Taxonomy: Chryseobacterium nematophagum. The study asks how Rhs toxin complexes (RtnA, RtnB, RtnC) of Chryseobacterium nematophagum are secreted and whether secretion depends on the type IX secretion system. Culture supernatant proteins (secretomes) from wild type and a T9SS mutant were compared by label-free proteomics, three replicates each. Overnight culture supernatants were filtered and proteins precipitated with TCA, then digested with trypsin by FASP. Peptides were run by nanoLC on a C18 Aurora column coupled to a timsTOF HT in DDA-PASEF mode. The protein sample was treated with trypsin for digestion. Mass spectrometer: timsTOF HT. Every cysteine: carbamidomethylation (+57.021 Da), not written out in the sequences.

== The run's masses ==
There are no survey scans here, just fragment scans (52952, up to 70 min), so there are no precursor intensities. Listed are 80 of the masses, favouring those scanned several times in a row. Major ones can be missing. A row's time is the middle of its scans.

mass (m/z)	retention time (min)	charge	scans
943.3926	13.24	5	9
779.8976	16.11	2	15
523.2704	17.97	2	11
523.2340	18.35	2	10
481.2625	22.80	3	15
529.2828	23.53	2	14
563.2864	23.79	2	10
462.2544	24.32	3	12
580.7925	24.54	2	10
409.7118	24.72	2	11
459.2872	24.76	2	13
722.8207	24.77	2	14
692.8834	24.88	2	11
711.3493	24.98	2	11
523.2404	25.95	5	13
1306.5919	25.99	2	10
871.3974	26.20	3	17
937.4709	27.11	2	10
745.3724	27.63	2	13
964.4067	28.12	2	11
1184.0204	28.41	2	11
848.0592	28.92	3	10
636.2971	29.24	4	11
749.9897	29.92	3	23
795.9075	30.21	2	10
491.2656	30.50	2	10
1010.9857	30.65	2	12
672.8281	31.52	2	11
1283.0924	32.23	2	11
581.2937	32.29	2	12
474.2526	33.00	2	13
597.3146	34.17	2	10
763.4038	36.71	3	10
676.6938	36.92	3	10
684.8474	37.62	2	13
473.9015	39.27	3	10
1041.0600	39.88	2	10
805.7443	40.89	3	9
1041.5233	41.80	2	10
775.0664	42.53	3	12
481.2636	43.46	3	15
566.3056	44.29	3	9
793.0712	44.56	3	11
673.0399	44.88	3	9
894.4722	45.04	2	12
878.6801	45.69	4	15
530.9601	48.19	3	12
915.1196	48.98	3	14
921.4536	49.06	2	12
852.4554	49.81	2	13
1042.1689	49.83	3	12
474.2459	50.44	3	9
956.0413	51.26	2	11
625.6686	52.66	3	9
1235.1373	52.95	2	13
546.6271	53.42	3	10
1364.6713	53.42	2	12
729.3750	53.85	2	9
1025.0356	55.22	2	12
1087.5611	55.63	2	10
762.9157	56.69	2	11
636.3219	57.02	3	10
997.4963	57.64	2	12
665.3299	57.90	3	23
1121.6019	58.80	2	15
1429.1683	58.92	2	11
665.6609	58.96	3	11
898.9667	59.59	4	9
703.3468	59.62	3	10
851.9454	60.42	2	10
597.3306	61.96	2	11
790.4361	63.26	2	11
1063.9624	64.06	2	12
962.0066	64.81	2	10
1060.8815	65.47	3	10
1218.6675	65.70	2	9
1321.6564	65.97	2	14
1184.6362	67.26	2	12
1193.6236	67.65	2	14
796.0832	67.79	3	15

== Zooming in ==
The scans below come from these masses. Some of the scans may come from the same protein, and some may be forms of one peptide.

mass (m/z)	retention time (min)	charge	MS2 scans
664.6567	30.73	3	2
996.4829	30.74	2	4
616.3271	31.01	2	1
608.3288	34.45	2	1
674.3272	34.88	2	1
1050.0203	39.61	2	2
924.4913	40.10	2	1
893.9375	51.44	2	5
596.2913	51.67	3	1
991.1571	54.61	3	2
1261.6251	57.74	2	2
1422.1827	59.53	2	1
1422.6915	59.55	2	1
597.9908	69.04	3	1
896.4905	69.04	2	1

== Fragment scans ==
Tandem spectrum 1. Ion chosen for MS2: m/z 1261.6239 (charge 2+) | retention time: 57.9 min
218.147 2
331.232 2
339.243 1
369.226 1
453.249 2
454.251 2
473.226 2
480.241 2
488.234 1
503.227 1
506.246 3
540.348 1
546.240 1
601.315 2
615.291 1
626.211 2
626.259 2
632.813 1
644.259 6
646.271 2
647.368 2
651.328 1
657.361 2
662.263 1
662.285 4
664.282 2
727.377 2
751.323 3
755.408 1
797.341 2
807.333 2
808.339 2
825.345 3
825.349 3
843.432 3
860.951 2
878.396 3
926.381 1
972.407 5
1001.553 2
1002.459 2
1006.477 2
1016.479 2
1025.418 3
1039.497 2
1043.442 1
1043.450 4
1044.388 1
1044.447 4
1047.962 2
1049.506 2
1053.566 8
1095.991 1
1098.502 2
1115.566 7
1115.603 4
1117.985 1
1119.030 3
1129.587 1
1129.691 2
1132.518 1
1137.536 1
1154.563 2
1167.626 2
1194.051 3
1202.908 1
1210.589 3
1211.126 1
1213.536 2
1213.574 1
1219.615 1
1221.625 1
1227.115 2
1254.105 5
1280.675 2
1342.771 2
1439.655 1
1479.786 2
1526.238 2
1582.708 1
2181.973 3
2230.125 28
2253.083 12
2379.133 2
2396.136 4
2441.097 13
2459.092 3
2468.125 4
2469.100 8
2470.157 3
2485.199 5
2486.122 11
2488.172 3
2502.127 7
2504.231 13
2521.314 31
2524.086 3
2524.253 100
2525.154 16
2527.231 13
Labelled peaks: 218.15: y(2) | 331.23: y(3) | 657.36: y(5) | 662.29: b(6) | 807.33: b(7)-H2O | 825.35: b(7) | 843.43: y(7) | 972.41: b(8) | 1043.45: b(9) | 1044.45: b(9) 13C | 1053.57: y(9) | 1115.57: y(20) 2+ | 1479.79: y(13) | 2230.13: y(20)
Assignment: EYPNSAYFAQANLPLADYYLAK (prob. 99%)
From: Outer membrane protein assembly factor BamD (bamD, A0A3M7L8W8)

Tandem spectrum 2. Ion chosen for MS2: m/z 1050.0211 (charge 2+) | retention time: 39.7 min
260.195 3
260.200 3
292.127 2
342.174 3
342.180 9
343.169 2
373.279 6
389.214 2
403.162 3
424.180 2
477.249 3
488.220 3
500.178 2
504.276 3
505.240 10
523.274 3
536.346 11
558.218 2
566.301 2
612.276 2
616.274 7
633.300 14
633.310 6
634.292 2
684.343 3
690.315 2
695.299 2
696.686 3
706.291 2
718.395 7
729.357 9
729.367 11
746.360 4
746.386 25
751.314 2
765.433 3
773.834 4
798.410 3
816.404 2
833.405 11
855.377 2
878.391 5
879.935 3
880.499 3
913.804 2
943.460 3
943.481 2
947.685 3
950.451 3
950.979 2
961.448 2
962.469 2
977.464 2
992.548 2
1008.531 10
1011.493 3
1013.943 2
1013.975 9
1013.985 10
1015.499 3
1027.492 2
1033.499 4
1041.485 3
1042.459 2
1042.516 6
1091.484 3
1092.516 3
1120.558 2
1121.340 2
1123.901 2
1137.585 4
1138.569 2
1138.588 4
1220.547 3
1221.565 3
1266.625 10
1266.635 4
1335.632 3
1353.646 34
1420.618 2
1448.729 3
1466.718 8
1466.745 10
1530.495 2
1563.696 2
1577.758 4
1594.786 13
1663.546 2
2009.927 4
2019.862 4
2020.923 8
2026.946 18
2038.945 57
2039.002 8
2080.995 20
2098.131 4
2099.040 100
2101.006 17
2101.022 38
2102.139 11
Labelled peaks: 260.20: y(2) | 342.17: b(3) | 373.28: y(3) | 488.22: b(4)-NH3 | 505.24: b(4) | 536.35: y(4) | 616.27: b(5)-NH3 | 633.30: b(5) | 729.36: b(6)-NH3 | 746.39: b(6) | 816.40: b(7)-NH3 | 833.41: b(7) | 943.46: y(15) 2+ | 962.47: b(8) | 1008.53: y(8) | 1041.49: parent-NH3 2+ | 1091.48: b(9) | 1120.56: y(9)-NH3 | 1137.59: y(9) | 1138.59: y(9) 13C | 1220.55: b(10) | 1266.63: y(10) | 1335.63: y(11)-H2O | 1353.65: y(11) | 1448.73: y(12)-H2O | 1466.75: y(12) | 1563.70: b(13) | 1577.76: y(13)-NH3 | 1594.79: y(13)
Assignment: VNQYQLSEEENTQYILK (prob. 99%)
From: Outer membrane protein assembly factor BamD (bamD, A0A3M7L8W8)

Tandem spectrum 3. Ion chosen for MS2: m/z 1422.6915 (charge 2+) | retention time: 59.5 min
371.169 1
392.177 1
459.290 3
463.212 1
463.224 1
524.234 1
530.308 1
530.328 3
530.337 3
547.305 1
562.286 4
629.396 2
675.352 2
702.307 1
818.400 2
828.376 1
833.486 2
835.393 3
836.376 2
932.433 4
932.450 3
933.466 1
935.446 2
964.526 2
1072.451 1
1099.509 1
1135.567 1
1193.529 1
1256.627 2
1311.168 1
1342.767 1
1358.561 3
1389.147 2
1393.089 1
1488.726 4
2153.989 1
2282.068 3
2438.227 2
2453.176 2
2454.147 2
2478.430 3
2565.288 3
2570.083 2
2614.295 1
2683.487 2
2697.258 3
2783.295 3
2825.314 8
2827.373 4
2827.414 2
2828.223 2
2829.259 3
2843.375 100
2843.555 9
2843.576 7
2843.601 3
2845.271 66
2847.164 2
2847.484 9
Labelled peaks: 392.18: b(3) | 459.29: y(4) | 463.22: b(4) | 530.33: y(5) | 562.29: b(5) | 629.40: y(6) | 818.40: b(7) | 833.49: y(8) | 932.45: b(8) | 964.53: y(9) | 1099.51: b(10)-NH3 | 1256.63: y(11) | 2153.99: y(19) | 2282.07: y(20) | 2565.29: y(23) | 2697.26: b(24)
Assignment: DYLAVQQNPSENDLYEMGFVAAQLK with an M+1 precursor (prob. 90%)
From: Outer membrane protein assembly factor BamD (bamD, A0A3M7L8W8)

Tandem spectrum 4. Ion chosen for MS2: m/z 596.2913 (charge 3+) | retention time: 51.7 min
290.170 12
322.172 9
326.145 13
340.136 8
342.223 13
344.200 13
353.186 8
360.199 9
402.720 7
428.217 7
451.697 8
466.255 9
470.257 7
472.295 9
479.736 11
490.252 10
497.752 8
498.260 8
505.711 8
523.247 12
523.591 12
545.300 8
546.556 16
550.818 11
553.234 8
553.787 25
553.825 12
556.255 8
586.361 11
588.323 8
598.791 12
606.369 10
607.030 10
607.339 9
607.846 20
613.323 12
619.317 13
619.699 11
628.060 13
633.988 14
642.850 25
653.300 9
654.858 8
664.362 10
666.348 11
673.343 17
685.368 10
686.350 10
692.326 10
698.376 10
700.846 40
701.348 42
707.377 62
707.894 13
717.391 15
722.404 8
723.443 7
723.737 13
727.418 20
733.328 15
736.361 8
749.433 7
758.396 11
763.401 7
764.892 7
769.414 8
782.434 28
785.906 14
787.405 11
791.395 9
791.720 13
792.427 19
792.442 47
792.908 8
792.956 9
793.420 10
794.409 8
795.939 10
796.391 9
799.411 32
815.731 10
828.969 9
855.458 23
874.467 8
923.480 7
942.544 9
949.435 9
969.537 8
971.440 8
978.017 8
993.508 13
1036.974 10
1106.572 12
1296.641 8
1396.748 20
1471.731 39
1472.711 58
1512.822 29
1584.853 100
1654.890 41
Labelled peaks: 360.20: y(3) | 553.79: y(9) 2+ | 619.32: y(10) 2+ | 692.33: y(11)-NH3 2+ | 700.85: y(11) 2+ | 701.35: y(11) 2+ 13C | 736.36: y(12) 2+ | 792.91: y(13) 2+ | 799.41: y(6) | 993.51: y(8) | 1106.57: y(9) | 1471.73: y(12)
Assignment: SDIAYMLGHLYYANR (prob. 90%)
From: Outer membrane protein assembly factor BamD (bamD, A0A3M7L8W8)

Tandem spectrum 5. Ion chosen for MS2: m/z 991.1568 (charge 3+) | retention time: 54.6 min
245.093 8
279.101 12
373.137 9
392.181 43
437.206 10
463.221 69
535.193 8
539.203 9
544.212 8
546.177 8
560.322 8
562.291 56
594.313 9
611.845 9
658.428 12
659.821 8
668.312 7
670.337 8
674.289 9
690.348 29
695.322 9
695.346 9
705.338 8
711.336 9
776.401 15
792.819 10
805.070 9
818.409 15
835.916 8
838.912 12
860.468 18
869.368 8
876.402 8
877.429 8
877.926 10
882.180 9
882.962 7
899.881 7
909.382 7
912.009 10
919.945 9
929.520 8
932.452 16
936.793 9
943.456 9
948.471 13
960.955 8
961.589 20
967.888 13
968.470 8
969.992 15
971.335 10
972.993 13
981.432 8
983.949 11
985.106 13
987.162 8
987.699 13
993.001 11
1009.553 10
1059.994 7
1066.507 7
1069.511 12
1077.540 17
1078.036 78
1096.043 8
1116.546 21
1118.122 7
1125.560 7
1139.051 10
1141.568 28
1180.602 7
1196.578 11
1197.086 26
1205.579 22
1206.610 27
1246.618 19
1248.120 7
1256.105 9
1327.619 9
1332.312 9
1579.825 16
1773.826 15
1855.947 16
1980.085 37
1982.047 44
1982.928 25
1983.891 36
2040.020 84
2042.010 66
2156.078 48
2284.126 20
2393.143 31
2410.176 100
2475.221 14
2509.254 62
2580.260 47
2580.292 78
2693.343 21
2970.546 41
Labelled peaks: 279.10: b(2) | 392.18: b(3) | 463.22: b(4) | 562.29: b(5) | 658.43: y(6) | 690.35: b(6) | 818.41: b(7) | 932.45: b(8) | 961.59: y(9) | 1077.54: y(19) 2+ | 1116.55: b(10) | 1141.57: y(20) 2+ | 1197.09: y(21)-NH3 2+ | 1246.62: y(22)-NH3 2+ | 1855.95: y(16) | 2040.02: y(18) | 2393.14: y(21)-NH3 | 2410.18: y(21) | 2509.25: y(22) | 2580.29: y(23)
Assignment: DYLAVQQNPSENDLYEMGFVAAQLKK (prob. 90%)
From: Outer membrane protein assembly factor BamD (bamD, A0A3M7L8W8)

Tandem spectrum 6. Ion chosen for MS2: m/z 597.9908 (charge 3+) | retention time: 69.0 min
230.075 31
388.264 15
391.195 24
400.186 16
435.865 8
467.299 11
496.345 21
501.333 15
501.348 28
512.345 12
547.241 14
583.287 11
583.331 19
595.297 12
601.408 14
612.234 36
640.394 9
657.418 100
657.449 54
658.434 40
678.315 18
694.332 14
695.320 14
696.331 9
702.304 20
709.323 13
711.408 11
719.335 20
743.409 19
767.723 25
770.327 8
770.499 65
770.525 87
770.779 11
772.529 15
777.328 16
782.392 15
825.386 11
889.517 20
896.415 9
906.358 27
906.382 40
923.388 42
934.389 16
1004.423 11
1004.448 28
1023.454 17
Labelled peaks: 400.19: b(4) | 501.33: y(4) | 547.24: b(5) | 640.39: y(6)-NH3 | 657.42: y(6) | 694.33: b(6) | 770.53: y(7) | 906.36: b(8)-NH3 | 923.39: b(8) | 1004.45: b(9)-H2O
Assignment: EAAQFFDNVIGVILQK (prob. 90%)
From: Outer membrane protein assembly factor BamD (bamD, A0A3M7L8W8)

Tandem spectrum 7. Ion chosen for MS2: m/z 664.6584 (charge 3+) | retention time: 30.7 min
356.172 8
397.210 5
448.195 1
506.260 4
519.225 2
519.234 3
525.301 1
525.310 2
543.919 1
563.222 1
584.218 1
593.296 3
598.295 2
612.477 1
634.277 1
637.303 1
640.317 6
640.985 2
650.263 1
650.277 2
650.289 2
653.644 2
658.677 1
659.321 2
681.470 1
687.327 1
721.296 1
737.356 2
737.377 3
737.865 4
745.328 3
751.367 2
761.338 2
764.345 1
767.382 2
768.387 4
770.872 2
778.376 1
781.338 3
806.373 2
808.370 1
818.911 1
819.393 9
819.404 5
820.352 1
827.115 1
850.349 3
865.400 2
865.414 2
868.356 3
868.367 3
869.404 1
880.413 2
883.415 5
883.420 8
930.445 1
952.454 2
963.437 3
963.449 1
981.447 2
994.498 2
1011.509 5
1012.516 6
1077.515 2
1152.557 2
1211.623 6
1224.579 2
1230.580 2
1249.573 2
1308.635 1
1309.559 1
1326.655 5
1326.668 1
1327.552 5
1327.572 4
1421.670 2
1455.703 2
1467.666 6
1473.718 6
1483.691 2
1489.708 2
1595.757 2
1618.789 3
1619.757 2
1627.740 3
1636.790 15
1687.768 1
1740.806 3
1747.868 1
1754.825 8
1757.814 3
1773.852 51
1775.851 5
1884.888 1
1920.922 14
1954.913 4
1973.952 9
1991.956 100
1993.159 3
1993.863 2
Labelled peaks: 356.17: b(3) | 397.21: y(3) | 506.26: y(8) 2+ | 519.23: b(4) | 525.30: y(4) | 563.22: internal HYFD | 737.36: y(12) 2+ | 751.37: y(6)-NH3 | 768.39: y(6) | 781.34: b(6) | 818.91: y(13) 2+ | 850.35: b(7)-H2O | 865.40: y(7)-H2O | 868.37: b(7) | 883.42: y(7) | 952.45: y(15)-NH3 2+ | 963.44: b(8)-H2O | 981.45: b(8) | 994.50: y(8)-NH3 | 1011.51: y(8) | 1012.52: y(8) 13C | 1211.62: y(10) | 1224.58: b(10) | 1308.64: y(11)-H2O | 1326.66: y(11) | 1455.70: y(12)-H2O | 1467.67: b(12) | 1473.72: y(12) | 1595.76: b(13) | 1618.79: y(13)-H2O | 1619.76: y(13)-NH3 | 1636.79: y(13) | 1740.81: b(14)-H2O | 1773.85: y(14) | 1920.92: y(15) | 1991.96: parent
Assignment: AFHYFDSIKDQDKYSK (prob. 99%)
From: Outer membrane protein assembly factor BamD (bamD, A0A3M7L8W8)

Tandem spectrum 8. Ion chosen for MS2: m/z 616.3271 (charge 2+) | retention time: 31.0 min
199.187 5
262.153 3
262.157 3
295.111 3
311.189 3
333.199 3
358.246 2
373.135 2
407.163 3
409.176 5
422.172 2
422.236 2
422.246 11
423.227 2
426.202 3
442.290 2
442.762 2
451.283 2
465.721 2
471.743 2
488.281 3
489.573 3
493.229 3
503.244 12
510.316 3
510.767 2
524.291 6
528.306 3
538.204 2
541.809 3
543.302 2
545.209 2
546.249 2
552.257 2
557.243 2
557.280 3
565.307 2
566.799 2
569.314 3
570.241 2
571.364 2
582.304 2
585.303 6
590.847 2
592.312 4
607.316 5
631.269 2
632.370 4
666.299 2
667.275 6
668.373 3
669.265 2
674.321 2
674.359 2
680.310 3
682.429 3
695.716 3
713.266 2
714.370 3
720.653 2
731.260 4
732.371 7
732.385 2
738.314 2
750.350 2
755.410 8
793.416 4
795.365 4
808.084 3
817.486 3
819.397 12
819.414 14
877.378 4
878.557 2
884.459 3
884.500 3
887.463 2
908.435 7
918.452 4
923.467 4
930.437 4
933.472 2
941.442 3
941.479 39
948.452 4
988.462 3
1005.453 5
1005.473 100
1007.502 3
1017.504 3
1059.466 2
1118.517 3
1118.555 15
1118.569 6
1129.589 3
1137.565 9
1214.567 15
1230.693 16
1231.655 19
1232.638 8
Labelled peaks: 358.25: y(3)-CH4SO | 422.25: y(3) | 465.72: y(7)-H2O 2+ | 503.24: y(8) 2+ | 545.21: internal SYFM(ox) | 569.31: y(4) | 607.32: parent-H2O 2+ | 732.37: y(5) | 755.41: y(6)-CH4SO | 819.41: y(6) | 884.46: y(7)-CH4SO | 930.44: y(7)-H2O | 941.48: y(8)-CH4SO | 948.45: y(7) | 988.46: y(8)-NH3 | 1005.47: y(8) | 1118.56: y(9)
Assignment: IIGESYFM(ox)KK (prob. 99%)
From: Outer membrane protein assembly factor BamD (bamD, A0A3M7L8W8)

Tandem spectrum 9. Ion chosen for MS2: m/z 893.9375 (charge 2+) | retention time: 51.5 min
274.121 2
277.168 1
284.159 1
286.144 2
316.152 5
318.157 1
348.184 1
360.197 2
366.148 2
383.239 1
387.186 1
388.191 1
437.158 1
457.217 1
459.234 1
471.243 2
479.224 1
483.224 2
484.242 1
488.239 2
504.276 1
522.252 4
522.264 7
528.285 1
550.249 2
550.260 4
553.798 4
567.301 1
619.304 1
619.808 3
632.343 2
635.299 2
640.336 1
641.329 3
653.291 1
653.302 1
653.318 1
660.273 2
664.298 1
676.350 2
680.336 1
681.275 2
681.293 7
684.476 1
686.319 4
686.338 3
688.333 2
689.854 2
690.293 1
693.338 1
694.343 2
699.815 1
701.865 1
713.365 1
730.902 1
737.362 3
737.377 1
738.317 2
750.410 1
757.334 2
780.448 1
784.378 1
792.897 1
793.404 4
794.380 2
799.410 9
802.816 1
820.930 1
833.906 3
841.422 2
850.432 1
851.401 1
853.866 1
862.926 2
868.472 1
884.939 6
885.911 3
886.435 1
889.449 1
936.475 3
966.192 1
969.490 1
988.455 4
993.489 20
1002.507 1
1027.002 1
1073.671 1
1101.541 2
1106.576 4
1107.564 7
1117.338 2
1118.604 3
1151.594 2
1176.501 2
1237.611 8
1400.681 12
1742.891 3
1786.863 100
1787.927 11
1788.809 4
Same neutral mass as scan 4, in a different charge state and at about the same time. Recurring here: that scan's y(3), y(6), y(8), y(9), y(9) 2+, y(10) 2+ and y(13) 2+.
Labelled peaks: 316.15: b(3) | 360.20: y(3) | 366.15: internal AYM | 387.19: b(4) | 522.25: a(5) | 550.25: b(5) | 553.80: y(9) 2+ | 619.30: y(10) 2+ | 681.29: b(6) | 686.32: y(5) | 784.38: y(13)-NH3 2+ | 792.90: y(13) 2+ | 794.38: b(7) | 799.41: y(6) | 841.42: y(14)-H2O 2+ | 850.43: y(14) 2+ | 851.40: b(8) | 884.94: parent-H2O 2+ | 936.48: y(7) | 988.46: b(9) | 993.49: y(8) | 1101.54: b(10) | 1106.58: y(9) | 1237.61: y(10) | 1400.68: y(11) | 1786.86: parent
Assignment: SDIAYMLGHLYYANR (prob. 99%)
From: Outer membrane protein assembly factor BamD (bamD, A0A3M7L8W8)

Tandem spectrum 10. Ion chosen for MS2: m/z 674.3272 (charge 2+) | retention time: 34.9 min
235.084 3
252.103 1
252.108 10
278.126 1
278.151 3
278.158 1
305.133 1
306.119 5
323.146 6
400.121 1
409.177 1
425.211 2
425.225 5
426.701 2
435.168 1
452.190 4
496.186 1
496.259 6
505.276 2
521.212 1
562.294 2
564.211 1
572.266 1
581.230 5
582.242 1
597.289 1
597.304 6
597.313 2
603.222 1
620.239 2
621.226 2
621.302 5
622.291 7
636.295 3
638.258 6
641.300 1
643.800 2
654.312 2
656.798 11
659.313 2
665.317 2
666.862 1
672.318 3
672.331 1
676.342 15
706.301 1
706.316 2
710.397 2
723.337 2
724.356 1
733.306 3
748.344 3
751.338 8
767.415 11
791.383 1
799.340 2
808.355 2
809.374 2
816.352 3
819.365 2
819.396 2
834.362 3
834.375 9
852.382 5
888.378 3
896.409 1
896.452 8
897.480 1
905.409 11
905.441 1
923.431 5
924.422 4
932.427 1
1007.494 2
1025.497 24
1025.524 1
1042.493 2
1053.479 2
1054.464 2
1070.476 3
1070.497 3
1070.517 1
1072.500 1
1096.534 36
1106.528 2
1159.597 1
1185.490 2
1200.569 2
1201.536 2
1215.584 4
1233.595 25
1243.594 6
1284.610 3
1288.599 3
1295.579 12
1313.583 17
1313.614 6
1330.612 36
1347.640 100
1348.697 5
Labelled peaks: 235.08: b(2)-NH3 | 252.11: b(2) | 278.15: y(2) | 305.13: b(3)-H2O | 306.12: b(3)-NH3 | 323.15: b(3) | 425.23: y(3) | 426.70: b(8) 2+ | 435.17: b(4)-NH3 | 452.19: b(4) | 496.26: y(4) | 564.21: b(5)-NH3 | 581.23: b(5) | 597.30: y(5) | 620.24: b(6)-H2O | 621.23: b(6)-NH3 | 638.26: b(6) | 665.32: parent-H2O 2+ | 710.40: y(6) | 751.34: b(7) | 767.42: y(7) | 834.38: b(8)-H2O | 852.38: b(8) | 896.45: y(8) | 905.41: b(9)-H2O | 923.43: b(9) | 1007.49: y(9)-H2O | 1025.50: y(9) | 1042.49: a(10) | 1053.48: b(10)-NH3 | 1070.50: b(10) | 1096.53: y(10) | 1201.54: b(11) | 1215.58: y(11)-H2O | 1233.60: y(11) | 1347.64: parent
Assignment: NHAEEGLTAFMK (prob. 99%)
From: Outer membrane protein assembly factor BamD (bamD, A0A3M7L8W8)

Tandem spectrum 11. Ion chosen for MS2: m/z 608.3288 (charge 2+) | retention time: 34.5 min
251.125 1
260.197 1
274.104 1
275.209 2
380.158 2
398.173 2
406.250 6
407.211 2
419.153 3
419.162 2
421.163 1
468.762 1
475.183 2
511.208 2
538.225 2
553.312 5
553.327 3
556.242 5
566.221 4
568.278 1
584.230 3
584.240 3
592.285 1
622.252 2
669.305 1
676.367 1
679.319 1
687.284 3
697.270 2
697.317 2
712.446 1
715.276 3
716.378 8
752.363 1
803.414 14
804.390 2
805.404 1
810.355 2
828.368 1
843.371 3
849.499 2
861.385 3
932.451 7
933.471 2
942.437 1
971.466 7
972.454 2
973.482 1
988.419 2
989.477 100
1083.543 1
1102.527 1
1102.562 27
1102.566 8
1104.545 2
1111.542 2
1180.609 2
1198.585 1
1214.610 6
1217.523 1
Relative to scan 8, the neutral mass is about 16.00 Da lighter. Shifted by that mass: that scan's y(3) to 406.25, y(4) to 553.31, y(5) to 716.38, y(6) to 803.41, y(7) to 932.45.
Labelled peaks: 274.10: internal GES | 275.21: y(2) | 380.16: internal SYF-H2O | 398.17: internal SYF | 406.25: y(3) | 407.21: internal FMK | 553.31: y(4) | 716.38: y(5) | 803.41: y(6) | 932.45: y(7) | 971.47: y(8)-H2O | 972.45: y(8)-NH3 | 989.48: y(8) | 1102.56: y(9)
Assignment: IIGESYFMKK (prob. 99%)
From: Outer membrane protein assembly factor BamD (bamD, A0A3M7L8W8)

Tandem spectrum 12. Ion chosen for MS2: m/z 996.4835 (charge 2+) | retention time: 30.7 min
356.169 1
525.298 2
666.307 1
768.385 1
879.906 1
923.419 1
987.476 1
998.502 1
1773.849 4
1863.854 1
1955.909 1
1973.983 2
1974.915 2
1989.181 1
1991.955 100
The same neutral mass as scan 7, in a different charge state and at about the same time. The peaks in common include scan 7's b(3), y(4), y(6) and y(14).
Labelled peaks: 356.17: b(3) | 525.30: y(4) | 666.31: b(5) | 768.39: y(6) | 879.91: b(14) 2+ | 923.42: b(15) 2+ | 987.48: parent-H2O 2+ | 1773.85: y(14)
Assignment: AFHYFDSIKDQDKYSK (prob. 90%)
From: Outer membrane protein assembly factor BamD (bamD, A0A3M7L8W8)

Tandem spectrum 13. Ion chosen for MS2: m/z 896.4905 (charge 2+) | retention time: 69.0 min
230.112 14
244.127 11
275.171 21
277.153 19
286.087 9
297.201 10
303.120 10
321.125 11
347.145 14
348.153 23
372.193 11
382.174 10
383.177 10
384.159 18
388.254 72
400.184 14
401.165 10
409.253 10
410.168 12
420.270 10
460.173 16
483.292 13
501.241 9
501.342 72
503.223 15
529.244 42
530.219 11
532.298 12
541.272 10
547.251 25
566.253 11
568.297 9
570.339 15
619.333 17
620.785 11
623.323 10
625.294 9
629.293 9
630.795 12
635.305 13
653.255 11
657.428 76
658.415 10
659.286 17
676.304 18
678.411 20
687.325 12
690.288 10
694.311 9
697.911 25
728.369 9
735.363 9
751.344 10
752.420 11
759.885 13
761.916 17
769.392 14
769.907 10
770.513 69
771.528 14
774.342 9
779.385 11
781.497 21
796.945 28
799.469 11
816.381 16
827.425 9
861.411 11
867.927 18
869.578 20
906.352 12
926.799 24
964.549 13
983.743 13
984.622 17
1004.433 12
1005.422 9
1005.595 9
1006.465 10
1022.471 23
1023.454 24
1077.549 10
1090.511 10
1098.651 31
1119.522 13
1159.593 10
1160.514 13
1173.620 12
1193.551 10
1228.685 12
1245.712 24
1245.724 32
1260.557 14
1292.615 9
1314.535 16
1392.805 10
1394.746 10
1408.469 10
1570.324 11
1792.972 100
The same neutral mass as scan 6, at another charge and at about the same time. Shared peaks include that scan's b(4), b(5), y(4), y(6) and y(7).
Labelled peaks: 244.13: a(3) | 275.17: y(2) | 382.17: b(4)-H2O | 388.25: y(3) | 400.18: b(4) | 410.17: internal FFD | 501.34: y(4) | 529.24: b(5)-H2O | 530.22: b(5)-NH3 | 547.25: b(5) | 657.43: y(6) | 676.30: b(6)-H2O | 694.31: b(6) | 752.42: y(13)-NH3 2+ | 770.51: y(7) | 869.58: y(8) | 906.35: b(8)-NH3 | 1004.43: b(9)-H2O | 1005.42: b(9)-NH3 | 1022.47: b(9) | 1098.65: y(10) | 1228.69: y(11)-NH3 | 1245.72: y(11) | 1392.81: y(12)
Assignment: EAAQFFDNVIGVILQK (prob. 99%)
From: Outer membrane protein assembly factor BamD (bamD, A0A3M7L8W8)

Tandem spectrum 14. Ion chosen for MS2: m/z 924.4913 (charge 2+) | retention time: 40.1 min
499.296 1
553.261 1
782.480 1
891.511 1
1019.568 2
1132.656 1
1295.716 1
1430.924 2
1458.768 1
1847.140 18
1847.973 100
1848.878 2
Labelled peaks: 553.26: y(4) | 891.51: b(7) | 1019.57: b(8) | 1132.66: b(9) | 1295.72: b(10) | 1458.77: b(11) | 1847.97: parent
Assignment: LVRPYYVQLYYNEK (prob. 90%)
From: Outer membrane protein assembly factor BamD (bamD, A0A3M7L8W8)

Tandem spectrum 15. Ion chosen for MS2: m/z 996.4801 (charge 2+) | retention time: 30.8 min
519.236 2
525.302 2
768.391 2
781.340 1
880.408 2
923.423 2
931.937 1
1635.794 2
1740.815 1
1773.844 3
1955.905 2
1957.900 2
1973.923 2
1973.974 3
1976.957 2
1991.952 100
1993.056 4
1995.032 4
The same precursor as scan 12 and at about the same time. Recurring here: scan 12's b(15) 2+, y(4), y(6) and y(14).
Labelled peaks: 519.24: b(4) | 525.30: y(4) | 768.39: y(6) | 781.34: b(6) | 923.42: b(15) 2+ | 1740.82: b(14)-H2O | 1773.84: y(14) | 1991.95: parent
Assignment: AFHYFDSIKDQDKYSK (prob. 90%)
From: Outer membrane protein assembly factor BamD (bamD, A0A3M7L8W8)

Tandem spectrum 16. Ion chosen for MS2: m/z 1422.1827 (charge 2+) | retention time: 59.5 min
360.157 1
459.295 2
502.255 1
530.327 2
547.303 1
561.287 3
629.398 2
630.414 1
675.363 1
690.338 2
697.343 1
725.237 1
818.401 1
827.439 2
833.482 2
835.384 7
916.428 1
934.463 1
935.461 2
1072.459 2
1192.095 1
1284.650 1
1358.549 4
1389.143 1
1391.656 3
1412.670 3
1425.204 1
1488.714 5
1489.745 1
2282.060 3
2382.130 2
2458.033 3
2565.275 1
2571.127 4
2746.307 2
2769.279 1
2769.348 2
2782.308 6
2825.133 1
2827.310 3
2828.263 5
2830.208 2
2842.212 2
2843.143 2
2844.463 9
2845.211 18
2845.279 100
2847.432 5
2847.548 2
Compared with scan 5, the neutral mass is about 128.10 Da lighter. Shared peaks include scan 5's b(6) and b(7). Shifted by that mass: scan 5's y(6) to 530.33 (y(5) here), y(9) to 833.48 (y(8) here), y(21) to 2282.06 (y(20) here).
Labelled peaks: 459.30: y(4) | 530.33: y(5) | 629.40: y(6) | 690.34: b(6) | 818.40: b(7) | 833.48: y(8) | 2282.06: y(20) | 2565.28: y(23)
Assignment: DYLAVQQNPSENDLYEMGFVAAQLK (prob. 90%)
From: Outer membrane protein assembly factor BamD (bamD, A0A3M7L8W8)

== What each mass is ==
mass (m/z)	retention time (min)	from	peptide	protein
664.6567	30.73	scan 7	AFHYFDSIKDQDKYSK	bamD
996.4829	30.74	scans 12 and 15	AFHYFDSIKDQDKYSK	bamD
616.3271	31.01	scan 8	IIGESYFM(ox)KK	bamD
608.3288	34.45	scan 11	IIGESYFMKK	bamD
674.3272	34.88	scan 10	NHAEEGLTAFMK	bamD
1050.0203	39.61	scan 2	VNQYQLSEEENTQYILK	bamD
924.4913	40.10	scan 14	LVRPYYVQLYYNEK	bamD
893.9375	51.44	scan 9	SDIAYMLGHLYYANR	bamD
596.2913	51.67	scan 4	SDIAYMLGHLYYANR	bamD
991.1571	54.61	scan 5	DYLAVQQNPSENDLYEMGFVAAQLKK	bamD
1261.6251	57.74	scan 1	EYPNSAYFAQANLPLADYYLAK	bamD
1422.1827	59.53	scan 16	DYLAVQQNPSENDLYEMGFVAAQLK	bamD
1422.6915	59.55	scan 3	DYLAVQQNPSENDLYEMGFVAAQLK with an M+1 precursor	bamD
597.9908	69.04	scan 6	EAAQFFDNVIGVILQK	bamD
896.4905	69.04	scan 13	EAAQFFDNVIGVILQK	bamD

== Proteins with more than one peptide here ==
- Scans 1, 2, 3, 4, 5, 6, 7, 8, 9, 10, 11, 12, 13, 14, 15 and 16: 10 peptides of Outer membrane protein assembly factor BamD (bamD, A0A3M7L8W8). These scans cover residues 69-118, 131-147, 178-192, 197-226, 254-263 and 274-299 of its 987 residues.